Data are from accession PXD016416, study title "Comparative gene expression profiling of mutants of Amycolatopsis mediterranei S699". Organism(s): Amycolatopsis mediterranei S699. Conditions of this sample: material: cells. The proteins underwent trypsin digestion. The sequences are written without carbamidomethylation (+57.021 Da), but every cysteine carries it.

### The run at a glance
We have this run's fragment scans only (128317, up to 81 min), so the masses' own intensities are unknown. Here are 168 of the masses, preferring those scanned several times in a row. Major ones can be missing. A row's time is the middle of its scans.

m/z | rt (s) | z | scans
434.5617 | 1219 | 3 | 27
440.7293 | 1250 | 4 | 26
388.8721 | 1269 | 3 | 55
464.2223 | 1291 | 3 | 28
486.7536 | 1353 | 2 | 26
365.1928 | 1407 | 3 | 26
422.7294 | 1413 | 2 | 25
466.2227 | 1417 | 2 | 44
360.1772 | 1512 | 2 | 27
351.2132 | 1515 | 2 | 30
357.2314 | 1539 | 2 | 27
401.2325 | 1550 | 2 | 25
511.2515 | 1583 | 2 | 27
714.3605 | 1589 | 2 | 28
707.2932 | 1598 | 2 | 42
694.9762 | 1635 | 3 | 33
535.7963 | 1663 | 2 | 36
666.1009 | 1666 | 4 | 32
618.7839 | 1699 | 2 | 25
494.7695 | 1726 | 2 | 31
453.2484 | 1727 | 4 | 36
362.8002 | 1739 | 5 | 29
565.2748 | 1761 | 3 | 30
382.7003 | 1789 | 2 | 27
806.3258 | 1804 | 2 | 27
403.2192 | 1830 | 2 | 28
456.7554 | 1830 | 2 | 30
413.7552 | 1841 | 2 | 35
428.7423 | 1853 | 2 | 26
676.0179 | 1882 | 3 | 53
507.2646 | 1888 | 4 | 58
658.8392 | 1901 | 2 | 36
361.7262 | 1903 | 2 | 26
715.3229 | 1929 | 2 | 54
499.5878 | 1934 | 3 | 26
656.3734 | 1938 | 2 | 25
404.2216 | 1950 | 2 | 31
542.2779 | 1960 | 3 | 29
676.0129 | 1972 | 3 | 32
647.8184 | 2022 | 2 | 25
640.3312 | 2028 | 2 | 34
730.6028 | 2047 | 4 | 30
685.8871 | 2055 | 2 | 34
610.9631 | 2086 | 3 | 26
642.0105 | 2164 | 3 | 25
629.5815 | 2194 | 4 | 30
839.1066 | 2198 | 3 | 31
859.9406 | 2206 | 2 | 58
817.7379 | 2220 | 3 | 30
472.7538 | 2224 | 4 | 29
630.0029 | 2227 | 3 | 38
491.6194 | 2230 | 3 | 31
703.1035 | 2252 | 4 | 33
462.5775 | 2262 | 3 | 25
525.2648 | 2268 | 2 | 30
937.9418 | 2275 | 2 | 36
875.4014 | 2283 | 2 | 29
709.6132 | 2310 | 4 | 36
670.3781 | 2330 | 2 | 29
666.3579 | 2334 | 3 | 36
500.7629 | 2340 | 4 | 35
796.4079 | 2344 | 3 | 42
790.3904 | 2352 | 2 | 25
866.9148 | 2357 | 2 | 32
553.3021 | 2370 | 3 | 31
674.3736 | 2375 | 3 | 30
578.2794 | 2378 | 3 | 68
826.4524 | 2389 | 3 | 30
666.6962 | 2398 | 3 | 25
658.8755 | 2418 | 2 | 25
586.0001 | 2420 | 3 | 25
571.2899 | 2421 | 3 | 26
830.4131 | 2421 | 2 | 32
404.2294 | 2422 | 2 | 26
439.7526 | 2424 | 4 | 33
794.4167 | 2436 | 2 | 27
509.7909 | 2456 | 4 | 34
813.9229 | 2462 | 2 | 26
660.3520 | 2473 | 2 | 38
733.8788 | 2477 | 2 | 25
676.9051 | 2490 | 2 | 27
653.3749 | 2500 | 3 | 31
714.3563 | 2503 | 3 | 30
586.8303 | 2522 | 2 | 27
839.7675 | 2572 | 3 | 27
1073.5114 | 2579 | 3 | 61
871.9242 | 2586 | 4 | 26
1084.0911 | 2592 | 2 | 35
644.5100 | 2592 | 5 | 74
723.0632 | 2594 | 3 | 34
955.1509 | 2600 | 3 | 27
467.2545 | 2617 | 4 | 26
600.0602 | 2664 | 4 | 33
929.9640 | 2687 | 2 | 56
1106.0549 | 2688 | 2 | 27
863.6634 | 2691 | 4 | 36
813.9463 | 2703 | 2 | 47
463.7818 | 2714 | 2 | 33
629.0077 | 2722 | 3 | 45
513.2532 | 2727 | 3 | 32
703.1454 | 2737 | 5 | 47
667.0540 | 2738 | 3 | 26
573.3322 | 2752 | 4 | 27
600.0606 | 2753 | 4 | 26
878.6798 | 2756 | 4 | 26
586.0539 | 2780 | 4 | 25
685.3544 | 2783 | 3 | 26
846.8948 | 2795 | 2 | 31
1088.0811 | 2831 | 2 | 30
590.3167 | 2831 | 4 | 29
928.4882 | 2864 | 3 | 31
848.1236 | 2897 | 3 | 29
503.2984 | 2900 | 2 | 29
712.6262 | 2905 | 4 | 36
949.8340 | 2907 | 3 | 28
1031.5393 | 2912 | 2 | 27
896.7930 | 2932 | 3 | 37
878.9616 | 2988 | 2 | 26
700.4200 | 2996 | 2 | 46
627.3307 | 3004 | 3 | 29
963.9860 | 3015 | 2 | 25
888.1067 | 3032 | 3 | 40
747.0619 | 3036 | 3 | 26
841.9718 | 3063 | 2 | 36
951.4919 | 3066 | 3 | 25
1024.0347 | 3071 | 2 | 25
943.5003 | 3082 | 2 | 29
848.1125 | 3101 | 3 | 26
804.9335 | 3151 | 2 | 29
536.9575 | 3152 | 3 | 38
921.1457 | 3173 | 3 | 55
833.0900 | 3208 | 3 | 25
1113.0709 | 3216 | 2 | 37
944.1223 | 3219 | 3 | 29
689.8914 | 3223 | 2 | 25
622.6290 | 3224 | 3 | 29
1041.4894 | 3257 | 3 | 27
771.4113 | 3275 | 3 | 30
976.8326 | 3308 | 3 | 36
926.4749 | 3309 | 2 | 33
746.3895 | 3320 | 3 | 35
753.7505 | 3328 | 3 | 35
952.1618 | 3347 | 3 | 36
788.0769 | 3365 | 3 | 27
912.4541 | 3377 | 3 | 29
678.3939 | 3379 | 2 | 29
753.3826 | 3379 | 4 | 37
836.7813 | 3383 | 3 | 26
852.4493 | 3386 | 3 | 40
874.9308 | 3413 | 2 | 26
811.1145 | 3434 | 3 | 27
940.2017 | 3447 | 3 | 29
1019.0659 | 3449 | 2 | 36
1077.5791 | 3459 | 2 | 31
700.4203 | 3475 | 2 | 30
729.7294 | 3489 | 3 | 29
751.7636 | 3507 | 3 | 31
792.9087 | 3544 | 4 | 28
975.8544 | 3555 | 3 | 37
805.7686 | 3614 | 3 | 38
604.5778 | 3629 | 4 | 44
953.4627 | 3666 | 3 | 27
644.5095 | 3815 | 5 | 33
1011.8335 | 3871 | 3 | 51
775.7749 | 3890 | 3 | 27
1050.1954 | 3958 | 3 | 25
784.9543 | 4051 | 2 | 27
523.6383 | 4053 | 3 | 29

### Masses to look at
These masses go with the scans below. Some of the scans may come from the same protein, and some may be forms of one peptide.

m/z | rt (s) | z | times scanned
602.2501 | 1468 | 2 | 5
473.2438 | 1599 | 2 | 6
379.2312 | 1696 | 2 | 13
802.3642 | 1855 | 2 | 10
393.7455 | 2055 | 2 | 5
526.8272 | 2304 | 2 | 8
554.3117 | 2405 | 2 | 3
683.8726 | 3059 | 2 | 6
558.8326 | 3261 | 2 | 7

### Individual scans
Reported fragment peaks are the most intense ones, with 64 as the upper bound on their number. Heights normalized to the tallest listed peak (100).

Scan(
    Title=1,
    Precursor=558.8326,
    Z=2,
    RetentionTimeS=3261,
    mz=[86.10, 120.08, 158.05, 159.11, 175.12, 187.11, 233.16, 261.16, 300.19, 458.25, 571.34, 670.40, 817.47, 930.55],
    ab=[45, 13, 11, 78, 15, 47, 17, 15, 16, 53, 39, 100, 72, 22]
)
Best hit: SVLFVIPWR, secure
Source protein: Glycerol-3-phosphate dehydrogenase (RAM_04725, A0A9R0NRQ9)
Peak labels: [(175.12, "y1"), (458.25, "y3"), (571.34, "y4"), (670.40, "y5"), (817.47, "y6"), (930.55, "y7"), (187.11, "b2"), (300.19, "b3"), (159.11, "a2"), (233.16, "LF-CO internal"), (261.16, "LF internal"), (86.10, "immonium L/I"), (120.08, "immonium F")]

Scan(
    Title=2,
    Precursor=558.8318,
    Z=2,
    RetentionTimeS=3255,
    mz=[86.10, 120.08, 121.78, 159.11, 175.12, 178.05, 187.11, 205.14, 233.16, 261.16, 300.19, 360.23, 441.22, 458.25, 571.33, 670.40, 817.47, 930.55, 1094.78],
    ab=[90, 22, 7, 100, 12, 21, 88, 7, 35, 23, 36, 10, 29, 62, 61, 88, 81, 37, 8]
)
The same precursor as scan 1 and at about the same time. The peaks in common include scan 1's b2, b3, y1, y3, y4, y5, y6 and y7.
Best hit: SVLFVIPWR, secure
Source protein: Glycerol-3-phosphate dehydrogenase (RAM_04725, A0A9R0NRQ9)
Peak labels: [(175.12, "y1"), (458.25, "y3"), (571.33, "y4"), (670.40, "y5"), (817.47, "y6"), (930.55, "y7"), (187.11, "b2"), (300.19, "b3"), (441.22, "y3-NH3"), (159.11, "a2"), (233.16, "LF-CO internal"), (261.16, "LF internal"), (360.23, "VLF internal"), (86.10, "immonium L/I"), (120.08, "immonium F")]

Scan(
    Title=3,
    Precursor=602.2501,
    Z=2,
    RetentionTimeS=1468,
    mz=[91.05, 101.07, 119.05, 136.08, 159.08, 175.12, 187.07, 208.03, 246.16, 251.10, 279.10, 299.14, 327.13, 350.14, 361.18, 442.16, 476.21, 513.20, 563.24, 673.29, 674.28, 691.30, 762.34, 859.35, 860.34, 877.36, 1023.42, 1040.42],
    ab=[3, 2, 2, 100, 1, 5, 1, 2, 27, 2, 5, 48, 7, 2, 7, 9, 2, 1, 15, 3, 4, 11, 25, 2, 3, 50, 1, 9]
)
Best hit: YYDAQSDDAR, secure
Source protein: Glycerol-3-phosphate dehydrogenase (RAM_04725, A0A9R0NRQ9)
Peak labels: [(175.12, "y1"), (246.16, "y2"), (361.18, "y3"), (476.21, "y4"), (563.24, "y5"), (691.30, "y6"), (762.34, "y7"), (877.36, "y8"), (1040.42, "y9"), (327.13, "b2"), (442.16, "b3"), (513.20, "b4"), (673.29, "y6-H2O"), (674.28, "y6-NH3"), (859.35, "y8-H2O"), (860.34, "y8-NH3"), (299.14, "a2"), (159.08, "DA-CO internal"), (187.07, "DA internal"), (251.10, "YD-CO internal"), (279.10, "YD internal"), (350.14, "YDA internal"), (101.07, "immonium Q"), (136.08, "immonium Y")]

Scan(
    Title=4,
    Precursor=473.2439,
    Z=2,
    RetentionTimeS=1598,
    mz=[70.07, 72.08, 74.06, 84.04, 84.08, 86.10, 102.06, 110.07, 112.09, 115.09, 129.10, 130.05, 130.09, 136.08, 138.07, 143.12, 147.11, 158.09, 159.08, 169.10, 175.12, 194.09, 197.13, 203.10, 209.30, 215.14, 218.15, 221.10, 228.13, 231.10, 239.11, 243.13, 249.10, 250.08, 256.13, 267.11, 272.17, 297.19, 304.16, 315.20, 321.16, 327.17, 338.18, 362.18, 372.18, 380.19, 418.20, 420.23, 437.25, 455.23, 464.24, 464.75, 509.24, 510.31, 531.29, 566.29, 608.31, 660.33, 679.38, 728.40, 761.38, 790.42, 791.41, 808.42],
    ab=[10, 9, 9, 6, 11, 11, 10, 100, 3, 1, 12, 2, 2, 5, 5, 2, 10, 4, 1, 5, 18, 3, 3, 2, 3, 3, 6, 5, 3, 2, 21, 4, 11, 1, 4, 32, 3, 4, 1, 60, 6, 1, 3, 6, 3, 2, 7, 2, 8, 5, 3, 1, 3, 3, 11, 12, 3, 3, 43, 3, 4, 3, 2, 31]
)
Best hit: HEIEVYR, secure
Source protein: Glycerol-3-phosphate dehydrogenase (RAM_04725, A0A9R0NRQ9)
Peak labels: [(175.12, "y1"), (338.18, "y2"), (437.25, "y3"), (566.29, "y4"), (679.38, "y5"), (808.42, "y6"), (267.11, "b2"), (380.19, "b3"), (509.24, "b4"), (608.31, "b5"), (158.09, "y1-NH3"), (321.16, "y2-NH3"), (420.23, "y3-NH3"), (249.10, "b2-H2O"), (362.18, "b3-H2O"), (239.11, "a2"), (464.24, "prec-H2O^2+"), (215.14, "EI-CO internal"), (243.13, "EI internal"), (72.08, "immonium V"), (84.04, "immonium E-H2O"), (86.10, "immonium L/I"), (102.06, "immonium E"), (110.07, "immonium H"), (112.09, "immonium R-NH3"), (136.08, "immonium Y")]

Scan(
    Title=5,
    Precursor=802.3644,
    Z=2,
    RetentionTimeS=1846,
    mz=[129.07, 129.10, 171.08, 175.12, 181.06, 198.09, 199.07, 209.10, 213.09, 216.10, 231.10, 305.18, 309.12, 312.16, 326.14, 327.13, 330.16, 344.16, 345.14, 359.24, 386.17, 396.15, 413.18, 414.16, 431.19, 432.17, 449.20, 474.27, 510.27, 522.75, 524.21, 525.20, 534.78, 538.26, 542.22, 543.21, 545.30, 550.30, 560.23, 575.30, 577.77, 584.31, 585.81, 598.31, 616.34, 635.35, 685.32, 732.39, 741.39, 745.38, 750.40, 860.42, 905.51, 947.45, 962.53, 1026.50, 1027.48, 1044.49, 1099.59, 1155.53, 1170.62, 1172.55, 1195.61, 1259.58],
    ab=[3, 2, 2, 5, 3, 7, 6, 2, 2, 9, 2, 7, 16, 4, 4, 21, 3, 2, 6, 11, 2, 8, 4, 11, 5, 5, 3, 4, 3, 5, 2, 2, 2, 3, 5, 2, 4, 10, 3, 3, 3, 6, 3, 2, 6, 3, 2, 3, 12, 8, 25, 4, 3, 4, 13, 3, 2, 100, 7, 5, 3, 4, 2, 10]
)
Best hit: ESQSQPSDEAADALR, secure
Source protein: Glycerol-3-phosphate dehydrogenase (RAM_04725, A0A9R0NRQ9)
Peak labels: [(175.12, "y1"), (359.24, "y3"), (474.27, "y4"), (545.30, "y5"), (616.34, "y6"), (745.38, "y7"), (860.42, "y8"), (947.45, "y9"), (1044.49, "y10"), (522.75, "y10^2+"), (1172.55, "y11"), (1259.58, "y12"), (345.14, "b3"), (432.17, "b4"), (560.23, "b5"), (1155.53, "y11-NH3"), (577.77, "y11-H2O^2+"), (685.32, "y13-H2O^2+"), (199.07, "b2-H2O"), (327.13, "b3-H2O"), (414.16, "b4-H2O"), (542.22, "b5-H2O"), (198.09, "SQ-H2O internal"), (216.10, "SQ internal"), (326.14, "QSQ-H2O internal"), (344.16, "QSQ internal"), (431.19, "SQSQ internal")]

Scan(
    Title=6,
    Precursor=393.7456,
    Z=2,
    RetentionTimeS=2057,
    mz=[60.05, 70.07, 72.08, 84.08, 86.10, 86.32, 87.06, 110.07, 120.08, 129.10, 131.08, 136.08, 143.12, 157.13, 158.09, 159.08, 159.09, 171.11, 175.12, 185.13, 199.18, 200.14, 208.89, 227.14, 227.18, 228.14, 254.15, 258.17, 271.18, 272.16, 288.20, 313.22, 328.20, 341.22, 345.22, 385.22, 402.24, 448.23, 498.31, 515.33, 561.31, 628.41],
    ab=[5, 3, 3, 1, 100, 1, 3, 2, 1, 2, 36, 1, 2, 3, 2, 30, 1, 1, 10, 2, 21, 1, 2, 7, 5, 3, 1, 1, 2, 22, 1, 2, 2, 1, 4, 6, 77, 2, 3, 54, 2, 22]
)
Best hit: SALIGGIR, secure
Source protein: Glycerol-3-phosphate dehydrogenase (RAM_04725, A0A9R0NRQ9)
Peak labels: [(175.12, "y1"), (288.20, "y2"), (345.22, "y3"), (402.24, "y4"), (515.33, "y5"), (258.17, "y5^2+"), (628.41, "y6"), (159.08, "b2"), (272.16, "b3"), (158.09, "y1-NH3"), (271.18, "y2-NH3"), (328.20, "y3-NH3"), (385.22, "y4-NH3"), (498.31, "y5-NH3"), (254.15, "b3-H2O"), (60.05, "a1"), (131.08, "a2"), (143.12, "IG-CO internal"), (157.13, "AL-CO internal"), (171.11, "IG internal"), (185.13, "AL internal"), (199.18, "LI-CO internal"), (227.18, "LI internal"), (86.10, "immonium L/I")]
Apparently also in the isolation window: GGLILCR (2+, m/z 394.73): b3 228.14, b4 341.22, y3 448.23, y4 561.31

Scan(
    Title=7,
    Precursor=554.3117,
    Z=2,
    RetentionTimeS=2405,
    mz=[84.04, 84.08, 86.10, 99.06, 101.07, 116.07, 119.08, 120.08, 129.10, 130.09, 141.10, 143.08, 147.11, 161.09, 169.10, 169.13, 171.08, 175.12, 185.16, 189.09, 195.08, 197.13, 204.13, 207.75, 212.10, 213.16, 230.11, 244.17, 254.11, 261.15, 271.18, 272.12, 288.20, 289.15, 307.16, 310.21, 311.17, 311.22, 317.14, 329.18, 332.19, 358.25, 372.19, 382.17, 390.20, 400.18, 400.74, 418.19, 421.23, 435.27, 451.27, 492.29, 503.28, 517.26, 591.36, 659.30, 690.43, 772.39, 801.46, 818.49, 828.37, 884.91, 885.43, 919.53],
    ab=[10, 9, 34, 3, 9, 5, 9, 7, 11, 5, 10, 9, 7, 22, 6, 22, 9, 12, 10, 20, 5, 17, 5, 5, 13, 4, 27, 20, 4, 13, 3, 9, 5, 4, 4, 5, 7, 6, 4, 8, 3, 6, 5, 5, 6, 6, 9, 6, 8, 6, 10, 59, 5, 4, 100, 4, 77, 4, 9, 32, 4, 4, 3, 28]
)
Best hit: TSTQVVGFLR, secure
Source protein: Glycerol-3-phosphate dehydrogenase (RAM_04725, A0A9R0NRQ9)
Peak labels: [(175.12, "y1"), (288.20, "y2"), (435.27, "y3"), (492.29, "y4"), (591.36, "y5"), (690.43, "y6"), (818.49, "y7"), (919.53, "y8"), (189.09, "b2"), (418.19, "b4"), (517.26, "b5"), (271.18, "y2-NH3"), (801.46, "y7-NH3"), (451.27, "y8-H2O^2+"), (171.08, "b2-H2O"), (272.12, "b3-H2O"), (400.18, "b4-H2O"), (161.09, "a2"), (390.20, "a4"), (212.10, "TQ-H2O internal"), (230.11, "TQ internal"), (311.17, "TQV-H2O internal"), (317.14, "STQ internal"), (329.18, "TQV internal"), (84.04, "immonium Q-NH3"), (86.10, "immonium L/I"), (101.07, "immonium Q"), (120.08, "immonium F")]

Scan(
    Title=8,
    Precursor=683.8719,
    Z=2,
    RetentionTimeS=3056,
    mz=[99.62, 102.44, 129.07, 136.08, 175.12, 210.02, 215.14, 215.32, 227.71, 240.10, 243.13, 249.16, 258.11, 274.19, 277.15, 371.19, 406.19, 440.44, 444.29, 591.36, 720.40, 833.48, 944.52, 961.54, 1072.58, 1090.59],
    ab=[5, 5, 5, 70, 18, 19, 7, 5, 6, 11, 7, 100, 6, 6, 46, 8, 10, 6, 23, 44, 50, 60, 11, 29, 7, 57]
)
Best hit: YLEQLEFGLVR, secure
Source protein: Glycerol-3-phosphate dehydrogenase (RAM_04725, A0A9R0NRQ9)
Peak labels: [(175.12, "y1"), (274.19, "y2"), (444.29, "y4"), (591.36, "y5"), (720.40, "y6"), (833.48, "y7"), (961.54, "y8"), (1090.59, "y9"), (277.15, "b2"), (406.19, "b3"), (944.52, "y8-NH3"), (1072.58, "y9-H2O"), (249.16, "a2"), (215.14, "LE-CO internal"), (240.10, "EQ-H2O internal"), (243.13, "LE internal"), (258.11, "EQ internal"), (371.19, "LEQ internal"), (136.08, "immonium Y")]

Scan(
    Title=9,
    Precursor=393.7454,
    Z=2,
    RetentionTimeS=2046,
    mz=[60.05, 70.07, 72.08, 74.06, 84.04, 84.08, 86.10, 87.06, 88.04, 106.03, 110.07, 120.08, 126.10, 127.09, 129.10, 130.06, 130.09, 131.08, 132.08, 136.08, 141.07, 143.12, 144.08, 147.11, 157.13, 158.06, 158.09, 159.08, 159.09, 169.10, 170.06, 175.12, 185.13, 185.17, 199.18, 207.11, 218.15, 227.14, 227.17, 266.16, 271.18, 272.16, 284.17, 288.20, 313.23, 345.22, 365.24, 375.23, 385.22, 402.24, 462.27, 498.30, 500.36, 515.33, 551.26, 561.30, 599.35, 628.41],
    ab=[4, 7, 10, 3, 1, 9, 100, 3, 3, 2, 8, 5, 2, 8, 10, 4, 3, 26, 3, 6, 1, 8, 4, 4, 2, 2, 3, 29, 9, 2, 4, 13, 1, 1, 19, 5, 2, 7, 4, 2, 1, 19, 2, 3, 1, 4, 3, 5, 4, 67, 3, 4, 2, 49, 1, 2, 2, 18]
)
Same precursor as scan 6 and at about the same time. Shared peaks include scan 6's b2, b3, y1, y2, y3, y4, y5 and y6.
Best hit: SALIGGIR, secure
Source protein: Glycerol-3-phosphate dehydrogenase (RAM_04725, A0A9R0NRQ9)
Peak labels: [(175.12, "y1"), (288.20, "y2"), (345.22, "y3"), (402.24, "y4"), (515.33, "y5"), (628.41, "y6"), (159.08, "b2"), (272.16, "b3"), (158.09, "y1-NH3"), (271.18, "y2-NH3"), (385.22, "y4-NH3"), (498.30, "y5-NH3"), (141.07, "b2-H2O"), (60.05, "a1"), (131.08, "a2"), (157.13, "AL-CO internal"), (185.13, "AL internal"), (199.18, "LI-CO internal"), (227.17, "LI internal"), (86.10, "immonium L/I")]

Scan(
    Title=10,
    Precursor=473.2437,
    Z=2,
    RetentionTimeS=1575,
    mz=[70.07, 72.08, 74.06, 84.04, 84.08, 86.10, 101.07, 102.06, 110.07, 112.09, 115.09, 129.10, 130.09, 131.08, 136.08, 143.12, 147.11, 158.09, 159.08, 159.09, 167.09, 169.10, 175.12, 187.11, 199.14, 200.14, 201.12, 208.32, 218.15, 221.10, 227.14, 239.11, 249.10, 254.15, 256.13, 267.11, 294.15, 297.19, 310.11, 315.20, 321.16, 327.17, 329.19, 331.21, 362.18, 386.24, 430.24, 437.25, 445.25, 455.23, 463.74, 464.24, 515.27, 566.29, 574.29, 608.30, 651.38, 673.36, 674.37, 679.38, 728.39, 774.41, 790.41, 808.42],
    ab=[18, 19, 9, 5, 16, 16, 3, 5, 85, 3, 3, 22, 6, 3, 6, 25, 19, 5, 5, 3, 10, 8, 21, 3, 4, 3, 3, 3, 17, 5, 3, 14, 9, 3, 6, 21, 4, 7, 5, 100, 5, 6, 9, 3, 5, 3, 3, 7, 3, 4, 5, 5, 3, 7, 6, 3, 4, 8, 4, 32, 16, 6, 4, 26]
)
Same precursor as scan 4 and at about the same time. Recurring here: that scan's b2, b5, y1, y3, y4, y5 and y6.
Best hit: HEIEVYR, secure
Source protein: Glycerol-3-phosphate dehydrogenase (RAM_04725, A0A9R0NRQ9)
Peak labels: [(175.12, "y1"), (437.25, "y3"), (566.29, "y4"), (679.38, "y5"), (808.42, "y6"), (267.11, "b2"), (608.30, "b5"), (158.09, "y1-NH3"), (321.16, "y2-NH3"), (790.41, "y6-H2O"), (249.10, "b2-H2O"), (362.18, "b3-H2O"), (239.11, "a2"), (464.24, "prec-H2O^2+"), (72.08, "immonium V"), (84.04, "immonium E-H2O"), (86.10, "immonium L/I"), (102.06, "immonium E"), (110.07, "immonium H"), (112.09, "immonium R-NH3"), (136.08, "immonium Y")]

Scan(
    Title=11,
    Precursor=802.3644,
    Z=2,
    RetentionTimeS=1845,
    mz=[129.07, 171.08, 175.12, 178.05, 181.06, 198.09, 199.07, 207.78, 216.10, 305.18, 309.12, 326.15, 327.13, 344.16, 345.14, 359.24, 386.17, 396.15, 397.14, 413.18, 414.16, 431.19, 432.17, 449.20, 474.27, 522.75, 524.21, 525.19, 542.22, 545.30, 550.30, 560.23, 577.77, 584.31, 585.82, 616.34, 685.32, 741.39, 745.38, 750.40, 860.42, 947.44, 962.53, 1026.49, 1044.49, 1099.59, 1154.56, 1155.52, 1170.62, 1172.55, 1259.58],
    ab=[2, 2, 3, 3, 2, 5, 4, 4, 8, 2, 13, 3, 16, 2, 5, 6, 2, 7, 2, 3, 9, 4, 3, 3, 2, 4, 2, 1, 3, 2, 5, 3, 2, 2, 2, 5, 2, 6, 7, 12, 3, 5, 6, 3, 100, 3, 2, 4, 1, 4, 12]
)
The same precursor as scan 5 and at about the same time. Recurring here: scan 5's y6, y7, y8, y9, y10, y10^2+, y11 and y12.
Best hit: ESQSQPSDEAADALR, secure
Source protein: Glycerol-3-phosphate dehydrogenase (RAM_04725, A0A9R0NRQ9)
Peak labels: [(175.12, "y1"), (359.24, "y3"), (474.27, "y4"), (545.30, "y5"), (616.34, "y6"), (745.38, "y7"), (860.42, "y8"), (947.44, "y9"), (1044.49, "y10"), (522.75, "y10^2+"), (1172.55, "y11"), (1259.58, "y12"), (345.14, "b3"), (432.17, "b4"), (560.23, "b5"), (1026.49, "y10-H2O"), (1155.52, "y11-NH3"), (577.77, "y11-H2O^2+"), (685.32, "y13-H2O^2+"), (199.07, "b2-H2O"), (327.13, "b3-H2O"), (414.16, "b4-H2O"), (542.22, "b5-H2O"), (198.09, "SQ-H2O internal"), (216.10, "SQ internal"), (326.15, "QSQ-H2O internal"), (344.16, "QSQ internal"), (431.19, "SQSQ internal")]

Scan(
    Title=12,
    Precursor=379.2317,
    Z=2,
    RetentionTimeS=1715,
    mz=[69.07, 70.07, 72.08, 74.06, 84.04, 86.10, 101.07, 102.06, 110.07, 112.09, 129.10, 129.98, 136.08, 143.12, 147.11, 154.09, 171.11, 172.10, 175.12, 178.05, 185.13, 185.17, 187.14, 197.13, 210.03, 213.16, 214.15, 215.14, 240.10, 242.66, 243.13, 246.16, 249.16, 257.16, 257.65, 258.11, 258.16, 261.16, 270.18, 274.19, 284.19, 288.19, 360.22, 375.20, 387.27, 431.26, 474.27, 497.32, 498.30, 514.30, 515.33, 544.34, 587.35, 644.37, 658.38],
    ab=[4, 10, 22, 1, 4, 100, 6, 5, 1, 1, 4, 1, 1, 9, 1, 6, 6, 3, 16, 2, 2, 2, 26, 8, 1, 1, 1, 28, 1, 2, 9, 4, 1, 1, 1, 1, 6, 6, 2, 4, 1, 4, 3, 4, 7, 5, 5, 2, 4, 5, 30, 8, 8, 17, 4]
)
Best hit: VALVEAR, secure
Source protein: Glycerol-3-phosphate dehydrogenase (RAM_04725, A0A9R0NRQ9)
Peak labels: [(175.12, "y1"), (246.16, "y2"), (375.20, "y3"), (474.27, "y4"), (587.35, "y5"), (658.38, "y6"), (171.11, "b2"), (284.19, "b3"), (143.12, "a2"), (185.13, "AL internal"), (185.17, "LV-CO internal"), (213.16, "LV internal"), (72.08, "immonium V"), (84.04, "immonium E-H2O"), (86.10, "immonium L/I"), (102.06, "immonium E"), (112.09, "immonium R-NH3")]

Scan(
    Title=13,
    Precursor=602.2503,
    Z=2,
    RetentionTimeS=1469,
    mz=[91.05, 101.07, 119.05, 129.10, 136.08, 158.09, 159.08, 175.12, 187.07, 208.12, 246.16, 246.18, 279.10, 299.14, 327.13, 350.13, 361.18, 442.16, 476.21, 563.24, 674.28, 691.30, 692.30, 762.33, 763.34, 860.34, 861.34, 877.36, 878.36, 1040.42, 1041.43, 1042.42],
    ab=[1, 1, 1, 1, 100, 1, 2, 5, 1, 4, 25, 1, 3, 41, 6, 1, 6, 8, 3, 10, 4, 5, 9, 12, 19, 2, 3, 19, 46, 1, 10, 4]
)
The same precursor as scan 3 and at about the same time. Shared peaks include that scan's y2, y3, y4, y5, y6, y7, y8 and y9.
Best hit: YYDAQSDDAR, secure
Source protein: Glycerol-3-phosphate dehydrogenase (RAM_04725, A0A9R0NRQ9)
Peak labels: [(175.12, "y1"), (246.16, "y2"), (361.18, "y3"), (476.21, "y4"), (563.24, "y5"), (691.30, "y6"), (762.33, "y7"), (877.36, "y8"), (1040.42, "y9"), (327.13, "b2"), (442.16, "b3"), (158.09, "y1-NH3"), (674.28, "y6-NH3"), (860.34, "y8-NH3"), (299.14, "a2"), (159.08, "DA-CO internal"), (187.07, "DA internal"), (279.10, "YD internal"), (350.13, "YDA internal"), (101.07, "immonium Q"), (136.08, "immonium Y")]

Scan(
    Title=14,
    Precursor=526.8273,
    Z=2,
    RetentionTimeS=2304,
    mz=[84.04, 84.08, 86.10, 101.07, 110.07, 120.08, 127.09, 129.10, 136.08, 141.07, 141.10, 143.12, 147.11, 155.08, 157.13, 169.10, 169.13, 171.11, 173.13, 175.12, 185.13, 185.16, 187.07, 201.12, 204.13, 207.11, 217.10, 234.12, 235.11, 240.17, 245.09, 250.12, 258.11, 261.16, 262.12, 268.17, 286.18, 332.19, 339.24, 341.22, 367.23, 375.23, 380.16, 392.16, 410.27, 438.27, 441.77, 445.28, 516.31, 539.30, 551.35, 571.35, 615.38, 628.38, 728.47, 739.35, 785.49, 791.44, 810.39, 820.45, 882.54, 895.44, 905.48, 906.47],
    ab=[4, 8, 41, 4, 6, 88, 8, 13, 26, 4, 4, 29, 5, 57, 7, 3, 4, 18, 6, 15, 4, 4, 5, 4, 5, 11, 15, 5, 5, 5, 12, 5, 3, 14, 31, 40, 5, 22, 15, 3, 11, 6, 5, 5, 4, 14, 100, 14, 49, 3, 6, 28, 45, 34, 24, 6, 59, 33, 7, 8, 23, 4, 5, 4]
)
Best hit: VAPGLVAIAGGK, secure
Source protein: Glycerol-3-phosphate dehydrogenase (RAM_04725, A0A9R0NRQ9)
Peak labels: [(147.11, "y1"), (204.13, "y2"), (261.16, "y3"), (332.19, "y4"), (445.28, "y5"), (516.31, "y6"), (615.38, "y7"), (728.47, "y8"), (785.49, "y9"), (882.54, "y10"), (441.77, "y10^2+"), (171.11, "b2"), (268.17, "b3"), (438.27, "b5"), (129.10, "y1-H2O"), (143.12, "a2"), (240.17, "a3"), (410.27, "a5"), (127.09, "PG-CO internal"), (141.10, "AP-CO internal"), (155.08, "PG internal"), (157.13, "AI-CO internal"), (169.10, "AP internal"), (185.13, "AI internal"), (341.22, "GLVA internal"), (367.23, "PGLV internal"), (551.35, "PGLVAI internal"), (84.08, "immonium K-NH3"), (86.10, "immonium L/I")]
Apparently also in the isolation window: FNYGPVTVR (2+, m/z 526.78): y1 175.12, b2 262.12, y3 375.23, y5 571.35, y6 628.38, y7 791.44, y8 905.48

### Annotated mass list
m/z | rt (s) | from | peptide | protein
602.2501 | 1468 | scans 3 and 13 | YYDAQSDDAR | Glycerol-3-phosphate dehydrogenase (A0A9R0NRQ9)
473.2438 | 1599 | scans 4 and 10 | HEIEVYR | Glycerol-3-phosphate dehydrogenase (A0A9R0NRQ9)
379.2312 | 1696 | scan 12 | VALVEAR | Glycerol-3-phosphate dehydrogenase (A0A9R0NRQ9)
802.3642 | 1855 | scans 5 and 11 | ESQSQPSDEAADALR | Glycerol-3-phosphate dehydrogenase (A0A9R0NRQ9)
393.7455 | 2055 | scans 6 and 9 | SALIGGIR | Glycerol-3-phosphate dehydrogenase (A0A9R0NRQ9)
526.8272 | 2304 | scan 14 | VAPGLVAIAGGK | Glycerol-3-phosphate dehydrogenase (A0A9R0NRQ9)
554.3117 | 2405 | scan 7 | TSTQVVGFLR | Glycerol-3-phosphate dehydrogenase (A0A9R0NRQ9)
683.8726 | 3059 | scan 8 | YLEQLEFGLVR | Glycerol-3-phosphate dehydrogenase (A0A9R0NRQ9)
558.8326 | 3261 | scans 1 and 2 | SVLFVIPWR | Glycerol-3-phosphate dehydrogenase (A0A9R0NRQ9)

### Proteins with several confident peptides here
- Scans 1, 2, 3, 4, 5, 6, 7, 8, 9, 10, 11, 12, 13 and 14: 9 peptides of Glycerol-3-phosphate dehydrogenase (RAM_04725, A0A9R0NRQ9). These scans cover residues 55-61, 81-91, 165-182, 200-209, 286-294, 370-381, 534-540 and 548-562 of its 577 residues.